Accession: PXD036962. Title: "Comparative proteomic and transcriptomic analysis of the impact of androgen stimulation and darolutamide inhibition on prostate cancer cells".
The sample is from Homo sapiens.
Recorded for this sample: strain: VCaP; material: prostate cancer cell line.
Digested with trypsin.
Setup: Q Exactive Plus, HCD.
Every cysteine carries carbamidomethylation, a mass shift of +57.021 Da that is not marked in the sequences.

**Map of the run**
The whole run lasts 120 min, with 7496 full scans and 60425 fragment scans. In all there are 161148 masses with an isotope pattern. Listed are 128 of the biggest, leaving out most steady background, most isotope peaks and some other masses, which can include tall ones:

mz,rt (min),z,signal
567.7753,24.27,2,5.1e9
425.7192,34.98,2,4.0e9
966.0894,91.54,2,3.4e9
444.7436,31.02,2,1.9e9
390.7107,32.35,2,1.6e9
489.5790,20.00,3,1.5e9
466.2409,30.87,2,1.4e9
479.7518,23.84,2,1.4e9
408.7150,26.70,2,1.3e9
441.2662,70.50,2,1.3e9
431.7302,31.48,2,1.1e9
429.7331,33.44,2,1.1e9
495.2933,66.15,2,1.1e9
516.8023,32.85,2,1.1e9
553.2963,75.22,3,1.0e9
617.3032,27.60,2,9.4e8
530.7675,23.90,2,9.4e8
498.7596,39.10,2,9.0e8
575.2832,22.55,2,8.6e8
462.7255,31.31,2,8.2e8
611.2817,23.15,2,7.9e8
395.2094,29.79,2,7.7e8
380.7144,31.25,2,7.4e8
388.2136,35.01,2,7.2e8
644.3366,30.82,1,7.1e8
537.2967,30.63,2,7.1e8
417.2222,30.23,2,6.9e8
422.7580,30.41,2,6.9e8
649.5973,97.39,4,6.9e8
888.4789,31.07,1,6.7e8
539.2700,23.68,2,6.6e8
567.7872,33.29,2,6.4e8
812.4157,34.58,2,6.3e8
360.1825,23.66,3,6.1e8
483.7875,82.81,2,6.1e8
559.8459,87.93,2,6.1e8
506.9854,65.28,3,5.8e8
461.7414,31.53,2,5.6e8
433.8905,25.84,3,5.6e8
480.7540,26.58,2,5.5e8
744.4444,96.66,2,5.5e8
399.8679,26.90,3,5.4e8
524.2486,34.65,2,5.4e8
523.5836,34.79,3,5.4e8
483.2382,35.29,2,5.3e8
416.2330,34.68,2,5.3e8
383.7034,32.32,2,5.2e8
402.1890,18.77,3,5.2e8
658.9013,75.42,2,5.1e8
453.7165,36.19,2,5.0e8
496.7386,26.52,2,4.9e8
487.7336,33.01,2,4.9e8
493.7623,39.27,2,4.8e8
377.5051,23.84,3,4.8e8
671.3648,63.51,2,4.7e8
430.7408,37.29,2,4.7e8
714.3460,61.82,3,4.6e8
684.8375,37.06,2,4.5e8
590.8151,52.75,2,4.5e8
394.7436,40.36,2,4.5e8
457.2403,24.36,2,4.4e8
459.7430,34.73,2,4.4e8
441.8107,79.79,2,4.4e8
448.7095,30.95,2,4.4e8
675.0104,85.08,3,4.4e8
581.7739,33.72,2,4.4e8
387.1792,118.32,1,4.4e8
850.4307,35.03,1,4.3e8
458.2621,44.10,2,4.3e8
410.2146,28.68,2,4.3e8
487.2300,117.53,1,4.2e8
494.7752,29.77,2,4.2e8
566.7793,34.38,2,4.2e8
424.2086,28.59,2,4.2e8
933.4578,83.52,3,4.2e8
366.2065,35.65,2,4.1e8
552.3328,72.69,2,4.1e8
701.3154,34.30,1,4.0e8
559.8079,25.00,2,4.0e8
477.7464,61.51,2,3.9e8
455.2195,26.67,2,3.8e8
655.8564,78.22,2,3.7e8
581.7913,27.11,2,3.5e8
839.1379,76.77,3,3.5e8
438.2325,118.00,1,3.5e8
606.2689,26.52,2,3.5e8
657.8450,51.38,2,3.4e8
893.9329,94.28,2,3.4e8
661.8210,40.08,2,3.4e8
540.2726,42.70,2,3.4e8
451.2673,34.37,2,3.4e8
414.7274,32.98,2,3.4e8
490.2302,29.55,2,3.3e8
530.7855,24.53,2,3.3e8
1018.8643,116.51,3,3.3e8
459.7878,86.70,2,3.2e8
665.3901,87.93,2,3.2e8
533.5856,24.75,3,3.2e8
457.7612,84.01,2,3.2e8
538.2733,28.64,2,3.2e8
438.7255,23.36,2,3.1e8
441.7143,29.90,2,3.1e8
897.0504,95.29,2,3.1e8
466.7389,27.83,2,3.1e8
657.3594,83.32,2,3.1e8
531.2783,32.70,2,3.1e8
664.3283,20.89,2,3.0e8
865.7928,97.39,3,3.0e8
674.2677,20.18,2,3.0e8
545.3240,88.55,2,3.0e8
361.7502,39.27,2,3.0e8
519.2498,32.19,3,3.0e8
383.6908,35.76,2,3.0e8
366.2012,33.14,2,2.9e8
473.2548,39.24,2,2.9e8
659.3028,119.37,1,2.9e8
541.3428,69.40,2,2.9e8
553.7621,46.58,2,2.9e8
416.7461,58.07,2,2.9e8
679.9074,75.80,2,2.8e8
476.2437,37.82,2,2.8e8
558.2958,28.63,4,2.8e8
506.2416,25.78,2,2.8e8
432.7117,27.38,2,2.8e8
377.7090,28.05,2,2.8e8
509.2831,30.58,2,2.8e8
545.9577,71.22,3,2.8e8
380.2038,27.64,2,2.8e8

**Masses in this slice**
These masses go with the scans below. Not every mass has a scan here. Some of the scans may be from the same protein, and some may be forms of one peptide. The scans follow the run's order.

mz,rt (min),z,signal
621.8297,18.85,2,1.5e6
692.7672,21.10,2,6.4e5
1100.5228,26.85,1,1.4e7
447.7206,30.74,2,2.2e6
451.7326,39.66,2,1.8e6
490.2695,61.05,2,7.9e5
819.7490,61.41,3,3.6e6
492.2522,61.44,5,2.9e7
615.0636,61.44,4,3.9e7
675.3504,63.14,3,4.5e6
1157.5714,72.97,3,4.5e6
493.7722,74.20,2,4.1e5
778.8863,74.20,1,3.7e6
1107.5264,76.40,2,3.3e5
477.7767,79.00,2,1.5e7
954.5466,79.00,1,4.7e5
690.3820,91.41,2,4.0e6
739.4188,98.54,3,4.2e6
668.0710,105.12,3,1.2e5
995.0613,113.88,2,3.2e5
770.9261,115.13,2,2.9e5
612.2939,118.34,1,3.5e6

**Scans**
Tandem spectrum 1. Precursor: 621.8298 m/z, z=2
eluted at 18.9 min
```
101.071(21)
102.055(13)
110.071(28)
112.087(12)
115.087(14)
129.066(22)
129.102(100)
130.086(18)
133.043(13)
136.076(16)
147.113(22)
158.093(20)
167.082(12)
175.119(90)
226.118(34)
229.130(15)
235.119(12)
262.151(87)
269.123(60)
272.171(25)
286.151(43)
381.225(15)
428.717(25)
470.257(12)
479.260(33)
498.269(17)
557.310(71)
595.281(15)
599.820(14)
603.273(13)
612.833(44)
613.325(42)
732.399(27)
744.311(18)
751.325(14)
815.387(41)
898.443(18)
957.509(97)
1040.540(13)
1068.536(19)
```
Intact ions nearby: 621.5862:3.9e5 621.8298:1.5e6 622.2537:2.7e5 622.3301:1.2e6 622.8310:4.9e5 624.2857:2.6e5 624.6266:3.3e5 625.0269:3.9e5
Matched peaks: 101.071 imm(Q), 102.055 a1, 112.087 imm(R-NH3), 158.093 y1-NH3, 175.119 y1, 226.118 internal PQ, 229.130 y2-NH3, 269.123 b2-NH3, 286.151 b2, 470.257 y9-H2O++, 479.260 y9++, 557.310 y10++, 595.281 b5-NH3, 732.399 y7, 898.443 b8, 957.509 y9, 1068.536 b10
Call: ERPQTNATVAR
Match confidence: near certain, 99%
Close rivals: nothing close
Protein: R3H and coiled-coil domain-containing protein 1 (R3HCC1, Q9Y3T6)

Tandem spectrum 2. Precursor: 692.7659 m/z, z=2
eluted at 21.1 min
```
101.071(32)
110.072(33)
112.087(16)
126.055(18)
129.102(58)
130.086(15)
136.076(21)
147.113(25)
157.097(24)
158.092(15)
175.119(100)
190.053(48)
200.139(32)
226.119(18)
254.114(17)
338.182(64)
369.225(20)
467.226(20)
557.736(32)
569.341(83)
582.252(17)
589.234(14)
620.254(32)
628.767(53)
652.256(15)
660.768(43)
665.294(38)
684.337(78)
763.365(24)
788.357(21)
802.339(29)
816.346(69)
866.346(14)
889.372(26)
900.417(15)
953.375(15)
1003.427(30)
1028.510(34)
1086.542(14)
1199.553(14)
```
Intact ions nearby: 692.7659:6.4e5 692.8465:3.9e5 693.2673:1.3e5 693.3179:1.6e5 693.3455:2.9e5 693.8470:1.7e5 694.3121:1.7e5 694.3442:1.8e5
Matched peaks: 101.071 imm(Q), 110.072 imm(H), 112.087 imm(R-NH3), 136.076 imm(Y), 158.092 y1-NH3, 175.119 y1, 190.053 b1, 254.114 b2-CH4SO, 338.182 y2, 467.226 y3, 582.252 y4, 589.234 y9-H2O++, 660.768 precursor-CH4SO++, 665.294 y5-CH4SO, 866.346 y6, 953.375 y7, 1003.427 y8-CH4SO
Call: (ac)-M(ox)QNSHM(ox)DEYR
Match confidence: near certain, 99%
Close rivals: nothing close
Protein: Pre-mRNA-processing factor 39 (PRPF39, Q86UA1)

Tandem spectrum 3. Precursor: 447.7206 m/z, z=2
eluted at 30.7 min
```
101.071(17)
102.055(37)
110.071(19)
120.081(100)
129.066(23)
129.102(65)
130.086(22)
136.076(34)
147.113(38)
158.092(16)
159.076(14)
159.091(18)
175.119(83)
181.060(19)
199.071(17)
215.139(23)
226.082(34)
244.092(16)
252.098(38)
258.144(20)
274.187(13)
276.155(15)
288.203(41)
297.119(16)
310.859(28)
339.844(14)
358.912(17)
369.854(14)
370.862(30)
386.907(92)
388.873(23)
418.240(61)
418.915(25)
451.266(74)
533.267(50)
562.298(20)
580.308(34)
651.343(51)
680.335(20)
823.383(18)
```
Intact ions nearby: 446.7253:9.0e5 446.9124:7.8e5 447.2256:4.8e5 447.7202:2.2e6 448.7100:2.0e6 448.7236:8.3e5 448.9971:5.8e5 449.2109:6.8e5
Matched peaks: 102.055 a1, 136.076 imm(Y), 158.092 y1-NH3, 175.119 y1, 226.082 b2-H2O, 244.092 b2, 288.203 y2, 297.119 b3-H2O, 451.266 y3, 562.298 y4-H2O, 580.308 y4, 651.343 y5
Call: ENAEYLR
Match confidence: near certain, 99%
Close rivals: nothing close
Protein: Epidermal growth factor receptor (EGFR, P00533) (or a close relative)

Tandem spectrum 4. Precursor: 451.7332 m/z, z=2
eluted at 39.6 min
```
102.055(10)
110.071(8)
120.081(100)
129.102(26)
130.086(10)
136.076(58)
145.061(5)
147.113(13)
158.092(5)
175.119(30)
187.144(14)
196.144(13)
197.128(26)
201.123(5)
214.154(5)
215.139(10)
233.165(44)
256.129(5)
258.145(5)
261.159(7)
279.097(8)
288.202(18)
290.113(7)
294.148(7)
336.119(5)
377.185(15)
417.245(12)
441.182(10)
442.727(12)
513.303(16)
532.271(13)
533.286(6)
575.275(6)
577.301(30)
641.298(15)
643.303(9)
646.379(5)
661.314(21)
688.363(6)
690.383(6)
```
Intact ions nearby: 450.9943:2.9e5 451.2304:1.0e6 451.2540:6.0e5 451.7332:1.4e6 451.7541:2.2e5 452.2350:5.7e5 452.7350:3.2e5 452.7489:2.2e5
Matched peaks: 102.055 imm(E), 158.092 y1-NH3, 175.119 y1, 214.154 a2, 288.202 y2, 417.245 y3, 442.727 precursor-H2O++, 532.271 y4, 643.303 y5-H2O, 661.314 y5
Call: QLEDELR
Match confidence: near certain, 99%
Close rivals: nothing close
Protein: Protein Hook homolog 2 (HOOK2, Q96ED9)

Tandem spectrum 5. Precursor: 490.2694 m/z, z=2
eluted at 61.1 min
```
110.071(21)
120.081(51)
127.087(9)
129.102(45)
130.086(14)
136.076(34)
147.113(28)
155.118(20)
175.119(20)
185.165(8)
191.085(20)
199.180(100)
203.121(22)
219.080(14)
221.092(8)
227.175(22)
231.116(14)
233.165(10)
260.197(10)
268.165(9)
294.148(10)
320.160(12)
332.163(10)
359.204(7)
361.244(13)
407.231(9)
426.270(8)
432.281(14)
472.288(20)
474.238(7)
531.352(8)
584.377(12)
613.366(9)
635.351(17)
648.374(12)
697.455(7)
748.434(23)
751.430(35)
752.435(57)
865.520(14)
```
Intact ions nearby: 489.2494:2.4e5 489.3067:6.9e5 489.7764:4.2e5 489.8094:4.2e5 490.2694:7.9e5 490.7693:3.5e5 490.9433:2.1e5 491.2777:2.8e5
Matched peaks: 129.102 y1-H2O, 130.086 y1-NH3, 147.113 y1, 191.085 a2, 219.080 b2, 268.165 b3-CH4SO, 294.148 y2, 332.163 b3, 407.231 y3, 584.377 y5-CH4SO, 648.374 y5, 697.455 y6-CH4SO
Call: M(ox)AILQIM(ox)K
Match confidence: very likely, 90%
Close rivals: nothing close
Protein: Transcription intermediary factor 1-beta (TRIM28, Q13263)
Probable second peptide in the scan: LLGYVATLK, 2+, precursor 489.31. Ions: 227.175 b2, 260.197 y2, 361.244 y3, 432.281 y4, 531.352 y5, 751.430 y7

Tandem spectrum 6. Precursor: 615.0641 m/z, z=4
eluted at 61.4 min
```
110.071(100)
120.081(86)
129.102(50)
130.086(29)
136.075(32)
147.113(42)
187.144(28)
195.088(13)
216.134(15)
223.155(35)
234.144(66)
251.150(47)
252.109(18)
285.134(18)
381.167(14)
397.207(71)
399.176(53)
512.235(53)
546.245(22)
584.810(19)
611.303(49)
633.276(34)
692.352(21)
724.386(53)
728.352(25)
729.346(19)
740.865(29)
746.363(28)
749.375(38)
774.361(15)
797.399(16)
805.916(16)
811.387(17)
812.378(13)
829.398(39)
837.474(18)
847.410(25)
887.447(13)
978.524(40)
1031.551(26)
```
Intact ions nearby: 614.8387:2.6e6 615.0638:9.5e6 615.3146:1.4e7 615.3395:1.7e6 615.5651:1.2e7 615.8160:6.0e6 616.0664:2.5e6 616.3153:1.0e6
Matched peaks: 110.071 imm(H), 120.081 imm(F), 129.102 y1-H2O, 130.086 y1-NH3, 136.075 imm(Y), 147.113 y1, 195.088 internal HG, 216.134 y2-H2O, 223.155 internal HI-CO, 234.144 y2, 251.150 internal HI, 252.109 internal NH, 285.134 internal HF, 381.167 b3-H2O, 397.207 y3, 399.176 b3, 512.235 y4, 546.245 b4, 584.810 y10++, 611.303 y5, 633.276 b5, 692.352 y12++, 724.386 y6, 728.352 b6-H2O, 740.865 y13-NH3++, 746.363 b6, 749.375 y13++, 797.399 y14-NH3++, 805.916 y14++, 829.398 b7-H2O, 837.474 y7, 847.410 b7, 1031.551 y9
Call: FNHFSLTLNTNHGHILVDYSK
Match confidence: near certain, 99%
Close rivals: nothing close
Protein: Glucose-6-phosphate isomerase (GPI, P06744)

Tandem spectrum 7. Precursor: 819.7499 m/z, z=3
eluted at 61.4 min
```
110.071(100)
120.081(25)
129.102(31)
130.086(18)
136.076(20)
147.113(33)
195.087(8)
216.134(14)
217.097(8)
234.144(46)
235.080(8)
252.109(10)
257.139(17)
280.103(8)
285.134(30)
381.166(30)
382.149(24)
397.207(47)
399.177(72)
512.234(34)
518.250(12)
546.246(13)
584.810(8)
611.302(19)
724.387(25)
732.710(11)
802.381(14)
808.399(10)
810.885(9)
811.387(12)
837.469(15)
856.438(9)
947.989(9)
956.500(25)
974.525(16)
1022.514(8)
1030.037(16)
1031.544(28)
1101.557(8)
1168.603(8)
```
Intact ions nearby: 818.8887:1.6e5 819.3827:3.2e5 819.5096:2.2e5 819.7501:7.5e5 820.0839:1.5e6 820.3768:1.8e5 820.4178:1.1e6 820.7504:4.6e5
The same neutral mass as scan 6, in a different charge state and at about the same time. Recurring here: scan 6's y2, y3, y4, y5, y6, y7, y9 and y10++.
Matched peaks: 110.071 imm(H), 120.081 imm(F), 129.102 y1-H2O, 130.086 y1-NH3, 136.076 imm(Y), 147.113 y1, 195.087 internal HG, 216.134 y2-H2O, 234.144 y2, 252.109 internal NH, 257.139 internal HF-CO, 285.134 internal HF, 381.166 b3-H2O, 382.149 b3-NH3, 397.207 y3, 399.177 b3, 512.234 y4, 518.250 a4, 546.246 b4, 584.810 y10++, 611.302 y5, 724.387 y6, 732.710 y19+++, 802.381 b14-NH3++, 810.885 b14++, 811.387 b14++ isotope, 837.469 y7, 856.438 y15++, 947.989 y17-NH3++, 956.500 y17++, 974.525 y8, 1022.514 b18-NH3++, 1030.037 y18++, 1031.544 y9, 1168.603 y10
Call: FNHFSLTLNTNHGHILVDYSK
Match confidence: near certain, 99%
Close rivals: nothing close
Protein: Glucose-6-phosphate isomerase (GPI, P06744)

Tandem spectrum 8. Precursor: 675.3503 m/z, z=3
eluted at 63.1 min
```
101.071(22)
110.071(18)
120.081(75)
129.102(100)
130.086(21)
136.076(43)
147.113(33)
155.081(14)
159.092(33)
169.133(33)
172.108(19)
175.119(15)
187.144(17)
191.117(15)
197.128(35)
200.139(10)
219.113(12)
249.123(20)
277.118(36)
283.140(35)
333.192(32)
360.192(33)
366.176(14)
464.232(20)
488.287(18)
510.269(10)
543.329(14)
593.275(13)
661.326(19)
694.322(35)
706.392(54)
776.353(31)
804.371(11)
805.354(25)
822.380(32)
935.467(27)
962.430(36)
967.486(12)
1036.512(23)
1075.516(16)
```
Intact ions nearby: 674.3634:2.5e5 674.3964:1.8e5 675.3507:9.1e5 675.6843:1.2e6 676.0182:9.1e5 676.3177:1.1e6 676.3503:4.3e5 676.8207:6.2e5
Matched peaks: 101.071 imm(Q), 120.081 imm(F), 129.102 y1-H2O, 130.086 y1-NH3, 136.076 imm(Y), 147.113 y1, 155.081 internal PG, 159.092 imm(W), 169.133 internal PV-CO, 191.117 a2, 197.128 internal PV, 200.139 internal AK, 219.113 b2, 283.140 internal PGQ, 333.192 y2, 360.192 internal PVY, 464.232 y3, 488.287 internal KPVY, 543.329 b5, 593.275 y4, 694.322 y5, 706.392 b6, 804.371 y6-H2O, 805.354 y6-NH3, 822.380 y6, 935.467 y7, 1036.512 y8
Call: FAKPVYPGQTLQTEMWK
Match confidence: near certain, 99%
Close rivals: nothing close
Protein: Peroxisomal multifunctional enzyme type 2 (HSD17B4, P51659)

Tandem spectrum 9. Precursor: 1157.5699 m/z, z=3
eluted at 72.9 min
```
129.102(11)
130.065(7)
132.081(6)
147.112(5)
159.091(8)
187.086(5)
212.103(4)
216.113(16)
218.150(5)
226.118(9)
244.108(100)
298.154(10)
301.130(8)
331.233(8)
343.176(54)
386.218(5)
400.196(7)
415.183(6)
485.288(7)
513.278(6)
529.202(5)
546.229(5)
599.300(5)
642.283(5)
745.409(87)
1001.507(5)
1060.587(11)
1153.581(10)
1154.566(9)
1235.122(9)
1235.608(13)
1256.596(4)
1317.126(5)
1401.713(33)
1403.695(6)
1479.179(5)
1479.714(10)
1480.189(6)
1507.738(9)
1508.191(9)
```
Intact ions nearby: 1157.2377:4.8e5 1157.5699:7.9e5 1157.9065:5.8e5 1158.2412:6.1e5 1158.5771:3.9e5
Matched peaks: 129.102 y1-H2O, 147.112 y1, 159.091 imm(W), 212.103 internal PN, 216.113 a2, 218.150 y2, 244.108 b2, 331.233 y3, 343.176 b3, 415.183 internal PSTE, 485.288 a5, 513.278 b5, 599.300 internal PSTELA, 745.409 y7, 1060.587 y10, 1153.581 y21++, 1235.122 y22++, 1401.713 y13, 1507.738 y27++
Call: GWVLGPNNYYSFASQQQKPEDTTIPSTELAK selected as M+1
Match confidence: long shot, 20%
Close rivals: GWVLGPNNYYSFASQQQ(deam)KPEDTTIPSTELAK - long shot, 20%; GWVLGPNNYYSFASQQ(deam)QKPEDTTIPSTELAK - long shot, 15%; GWVLGPNNYYSFASQ(deam)QQKPEDTTIPSTELAK - long shot, 15%
Protein: 26S proteasome non-ATPase regulatory subunit 8 (PSMD8, P48556), if the peptide is right

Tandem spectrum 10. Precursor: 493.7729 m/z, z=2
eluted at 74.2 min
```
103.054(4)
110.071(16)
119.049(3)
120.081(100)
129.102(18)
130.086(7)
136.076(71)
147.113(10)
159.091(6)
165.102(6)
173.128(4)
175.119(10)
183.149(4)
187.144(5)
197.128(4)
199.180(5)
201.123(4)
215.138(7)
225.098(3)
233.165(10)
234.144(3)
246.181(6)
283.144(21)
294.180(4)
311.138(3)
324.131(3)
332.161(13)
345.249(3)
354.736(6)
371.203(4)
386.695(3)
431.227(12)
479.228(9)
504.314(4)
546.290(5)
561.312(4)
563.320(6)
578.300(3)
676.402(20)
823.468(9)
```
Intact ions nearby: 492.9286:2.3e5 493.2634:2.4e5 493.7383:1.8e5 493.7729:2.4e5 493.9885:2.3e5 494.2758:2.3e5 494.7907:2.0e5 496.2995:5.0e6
Matched peaks: 120.081 imm(F), 129.102 y1-H2O, 130.086 y1-NH3, 136.076 imm(Y), 147.113 y1, 159.091 imm(W), 246.181 y2, 283.144 a2, 311.138 b2, 332.161 internal LW(diox), 345.249 y3, 431.227 internal LW(diox)V, 479.228 internal FLW(diox), 546.290 y4-NH3, 563.320 y4, 578.300 internal FLW(diox)V, 676.402 y5, 823.468 y6
Call: YFLW(diox)VVK
Match confidence: very likely, 90%
Close rivals: nothing close
Protein: Growth factor receptor-bound protein 2 (GRB2, P62993)

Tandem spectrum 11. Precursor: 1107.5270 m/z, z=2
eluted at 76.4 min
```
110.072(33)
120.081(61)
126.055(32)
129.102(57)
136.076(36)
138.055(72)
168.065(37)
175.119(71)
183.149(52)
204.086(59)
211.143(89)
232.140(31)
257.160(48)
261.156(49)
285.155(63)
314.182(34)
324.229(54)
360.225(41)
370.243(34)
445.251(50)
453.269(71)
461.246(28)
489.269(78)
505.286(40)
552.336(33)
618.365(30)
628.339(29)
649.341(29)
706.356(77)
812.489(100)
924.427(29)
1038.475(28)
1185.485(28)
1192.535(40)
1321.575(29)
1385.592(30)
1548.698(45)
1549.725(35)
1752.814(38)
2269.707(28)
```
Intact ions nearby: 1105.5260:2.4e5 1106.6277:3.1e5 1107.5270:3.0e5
Matched peaks: 120.081 imm(F), 175.119 y1, 232.140 y2, 257.160 a4, 285.155 b4, 314.182 y3-NH3, 445.251 y5, 649.341 y7, 706.356 y8, 924.427 y10, 1038.475 y11, 1385.592 y14, 1752.814 y19-CH4SO
Call: IGGGIGFGGLEAM(ox)NSMGGFGGVGR
Match confidence: very likely, 90%
Close rivals: nothing close
Protein: Myelin expression factor 2 (MYEF2, Q9P2K5)

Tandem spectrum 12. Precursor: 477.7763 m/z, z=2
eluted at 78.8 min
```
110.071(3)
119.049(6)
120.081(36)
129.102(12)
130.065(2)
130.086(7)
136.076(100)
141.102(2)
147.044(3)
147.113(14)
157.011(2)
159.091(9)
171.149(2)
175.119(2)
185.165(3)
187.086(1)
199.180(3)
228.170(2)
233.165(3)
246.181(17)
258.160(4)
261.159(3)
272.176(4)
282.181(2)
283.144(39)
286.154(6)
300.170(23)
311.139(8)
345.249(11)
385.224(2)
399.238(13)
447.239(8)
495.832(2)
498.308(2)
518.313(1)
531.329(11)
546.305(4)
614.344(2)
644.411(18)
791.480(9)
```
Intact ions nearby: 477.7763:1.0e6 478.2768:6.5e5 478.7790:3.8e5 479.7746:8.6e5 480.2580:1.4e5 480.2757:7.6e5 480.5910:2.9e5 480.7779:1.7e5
Compared with scan 10, this peptide measures about 31.99 Da lighter. Recurring here: scan 10's b2, y1, y2 and y3. Shifted by that mass: that scan's y4 to 531.329, y5 to 644.411, y6 to 791.480.
Matched peaks: 120.081 imm(F), 129.102 y1-H2O, 130.086 y1-NH3, 136.076 imm(Y), 147.113 y1, 159.091 imm(W), 228.170 y2-H2O, 233.165 internal FL-CO, 246.181 y2, 258.160 internal WV-CO, 261.159 internal FL, 272.176 internal LW-CO, 283.144 a2, 286.154 internal WV, 300.170 internal LW, 311.139 b2, 345.249 y3, 385.224 internal WVV, 399.238 internal LWV, 447.239 internal FLW, 498.308 internal LWVV, 531.329 y4, 546.305 internal FLWV, 644.411 y5, 791.480 y6
Call: YFLWVVK
Match confidence: near certain, 99%
Close rivals: nothing close
Protein: Growth factor receptor-bound protein 2 (GRB2, P62993)

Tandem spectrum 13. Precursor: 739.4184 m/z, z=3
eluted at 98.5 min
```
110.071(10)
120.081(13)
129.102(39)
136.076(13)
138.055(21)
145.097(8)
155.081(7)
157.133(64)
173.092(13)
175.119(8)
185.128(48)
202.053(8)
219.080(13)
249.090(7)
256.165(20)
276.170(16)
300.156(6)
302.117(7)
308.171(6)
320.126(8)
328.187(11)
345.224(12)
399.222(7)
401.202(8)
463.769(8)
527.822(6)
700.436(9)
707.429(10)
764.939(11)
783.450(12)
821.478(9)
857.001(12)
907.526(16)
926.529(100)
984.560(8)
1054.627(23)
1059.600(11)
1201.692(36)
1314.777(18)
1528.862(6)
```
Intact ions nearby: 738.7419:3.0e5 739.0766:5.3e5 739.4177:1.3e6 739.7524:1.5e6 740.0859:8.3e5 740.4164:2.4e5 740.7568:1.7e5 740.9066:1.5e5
Matched peaks: 120.081 imm(F), 145.097 internal TA-CO, 155.081 internal TA-H2O, 157.133 a2, 173.092 internal TA, 175.119 y1, 185.128 b2, 219.080 internal AM(ox), 249.090 internal M(ox)T, 256.165 b3, 276.170 internal FK, 300.156 internal ALD, 302.117 internal AM(ox)T-H2O, 320.126 internal AM(ox)T, 328.187 internal LDV, 345.224 y3, 399.222 internal ALDV, 401.202 internal TALD, 463.769 y8++, 700.436 y6, 707.429 y12++, 764.939 y13++, 821.478 y14++, 857.001 y15++, 907.526 y16++, 926.529 y8, 1054.627 y9, 1201.692 y10, 1314.777 y11, 1528.862 y13
Call: ALAM(ox)TALDVIFKPELLEGIR
Match confidence: near certain, 99%
Close rivals: nothing close
Protein: Xaa-Arg dipeptidase (PM20D2, Q8IYS1)

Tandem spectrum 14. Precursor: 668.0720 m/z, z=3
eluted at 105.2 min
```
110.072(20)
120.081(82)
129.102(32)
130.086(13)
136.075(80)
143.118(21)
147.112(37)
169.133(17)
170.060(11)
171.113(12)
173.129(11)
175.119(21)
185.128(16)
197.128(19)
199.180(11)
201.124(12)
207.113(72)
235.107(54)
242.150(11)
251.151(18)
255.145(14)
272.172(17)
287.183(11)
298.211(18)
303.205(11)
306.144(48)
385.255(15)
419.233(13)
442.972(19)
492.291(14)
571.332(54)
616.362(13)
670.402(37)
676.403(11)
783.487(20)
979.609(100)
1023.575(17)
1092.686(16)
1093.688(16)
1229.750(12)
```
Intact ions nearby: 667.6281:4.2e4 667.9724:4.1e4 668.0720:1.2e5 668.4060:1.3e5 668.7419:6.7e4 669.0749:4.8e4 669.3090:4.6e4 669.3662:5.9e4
Matched peaks: 110.072 imm(H), 136.075 imm(Y), 169.133 internal PV-CO, 175.119 y1, 185.128 internal AL, 197.128 internal PV, 207.113 a2, 235.107 b2, 242.150 internal LQ, 251.151 internal HL, 255.145 y2-NH3, 272.172 y2, 298.211 internal ALL, 306.144 b3, 385.255 y3, 419.233 b4, 492.291 internal LLQH, 571.332 y4, 670.402 y5, 783.487 y6, 979.609 y8, 1092.686 y9, 1093.688 y9 isotope, 1229.750 y10
Call: AYALLLQHLPVLVWLPR
Match confidence: near certain, 99%
Close rivals: nothing close
Protein: Solute carrier family 26 member 6 (SLC26A6, Q9BXS9)

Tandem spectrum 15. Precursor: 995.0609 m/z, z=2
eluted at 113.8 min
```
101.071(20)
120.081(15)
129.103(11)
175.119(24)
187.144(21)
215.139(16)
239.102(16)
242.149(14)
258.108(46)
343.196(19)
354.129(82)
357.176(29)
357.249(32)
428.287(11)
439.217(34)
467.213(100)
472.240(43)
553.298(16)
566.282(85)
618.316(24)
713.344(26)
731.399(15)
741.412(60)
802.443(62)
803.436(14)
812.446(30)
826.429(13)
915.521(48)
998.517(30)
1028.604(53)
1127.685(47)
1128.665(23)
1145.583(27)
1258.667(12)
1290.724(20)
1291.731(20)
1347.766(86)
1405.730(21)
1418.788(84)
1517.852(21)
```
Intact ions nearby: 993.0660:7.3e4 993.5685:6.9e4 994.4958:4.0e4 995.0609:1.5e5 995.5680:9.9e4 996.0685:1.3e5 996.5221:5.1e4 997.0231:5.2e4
Matched peaks: 101.071 imm(Q), 175.119 y1, 187.144 a2, 215.139 b2, 242.149 internal IQ, 258.108 internal QE, 343.196 b3, 357.176 internal QEV, 472.240 b4, 553.298 b5-H2O, 618.316 y5, 731.399 y6, 802.443 y7, 915.521 y8, 1028.604 y9, 1127.685 y10, 1290.724 y11, 1291.731 y11 isotope, 1347.766 y12, 1418.788 y13, 1517.852 y14
Call: TIQEVAGYVLIALNTVER
Match confidence: near certain, 99%
Close rivals: nothing close
Protein: Epidermal growth factor receptor (EGFR, P00533)

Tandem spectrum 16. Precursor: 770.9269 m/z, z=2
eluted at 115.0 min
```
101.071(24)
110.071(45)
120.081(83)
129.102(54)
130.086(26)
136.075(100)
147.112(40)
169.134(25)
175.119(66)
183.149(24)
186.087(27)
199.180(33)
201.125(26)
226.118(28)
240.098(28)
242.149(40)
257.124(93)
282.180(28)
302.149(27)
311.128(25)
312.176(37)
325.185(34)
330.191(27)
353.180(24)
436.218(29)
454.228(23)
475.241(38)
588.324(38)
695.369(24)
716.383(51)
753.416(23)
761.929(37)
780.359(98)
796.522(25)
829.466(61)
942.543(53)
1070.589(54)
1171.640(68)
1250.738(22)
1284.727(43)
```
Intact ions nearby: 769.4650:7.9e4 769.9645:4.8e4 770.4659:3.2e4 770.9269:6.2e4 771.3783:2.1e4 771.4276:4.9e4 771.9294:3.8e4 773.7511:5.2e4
Matched peaks: 101.071 a1, 110.071 imm(H), 136.075 imm(Y), 175.119 y1, 186.087 b2, 240.098 b3-NH3, 242.149 internal QL, 257.124 b3, 312.176 y2, 353.180 b4-NH3, 454.228 b5-NH3, 475.241 y3, 588.324 y4, 695.369 b7-NH3, 716.383 y5, 761.929 precursor-H2O++, 829.466 y6, 942.543 y7
Call: QGALTQLIQLYHR
Match confidence: very likely, 90%
Close rivals: nothing close
Protein: Vacuolar protein sorting-associated protein 52 homolog (VPS52, Q8N1B4)

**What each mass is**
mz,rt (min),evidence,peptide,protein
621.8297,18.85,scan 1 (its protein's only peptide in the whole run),ERPQTNATVAR,R3HCC1 (rests on one peptide)
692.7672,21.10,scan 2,(ac)-M(ox)QNSHM(ox)DEYR,PRPF39
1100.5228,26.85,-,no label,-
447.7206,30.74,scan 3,ENAEYLR,EGFR (or a close relative)
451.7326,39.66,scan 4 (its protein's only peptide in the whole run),QLEDELR,HOOK2 (rests on one peptide)
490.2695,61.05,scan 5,M(ox)AILQIM(ox)K,TRIM28
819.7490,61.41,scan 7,FNHFSLTLNTNHGHILVDYSK,GPI
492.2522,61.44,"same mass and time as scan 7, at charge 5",FNHFSLTLNTNHGHILVDYSK,GPI
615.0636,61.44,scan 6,FNHFSLTLNTNHGHILVDYSK,GPI
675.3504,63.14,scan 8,FAKPVYPGQTLQTEMWK,HSD17B4
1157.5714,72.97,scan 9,GWVLGPNNYYSFASQQQKPEDTTIPSTELAK selected as M+1 (only a guess),"PSMD8, if the peptide is right"
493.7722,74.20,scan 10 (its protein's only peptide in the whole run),YFLW(diox)VVK,GRB2 (rests on one peptide)
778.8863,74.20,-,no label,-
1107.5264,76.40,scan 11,IGGGIGFGGLEAM(ox)NSMGGFGGVGR,MYEF2
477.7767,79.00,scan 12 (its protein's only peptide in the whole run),YFLWVVK,GRB2 (rests on one peptide)
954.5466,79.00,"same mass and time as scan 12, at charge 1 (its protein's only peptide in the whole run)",YFLWVVK,GRB2 (rests on one peptide)
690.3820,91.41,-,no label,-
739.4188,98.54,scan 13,ALAM(ox)TALDVIFKPELLEGIR,PM20D2
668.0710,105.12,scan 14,AYALLLQHLPVLVWLPR,SLC26A6
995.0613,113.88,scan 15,TIQEVAGYVLIALNTVER,EGFR
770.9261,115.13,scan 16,QGALTQLIQLYHR,VPS52
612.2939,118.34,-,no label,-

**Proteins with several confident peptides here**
- Scans 3 and 15: 2 peptides of Epidermal growth factor receptor (EGFR, P00533). These scans cover residues 81-98 and 1193-1199 of its 1210 residues. 1 of the peptides could also come from a close relative.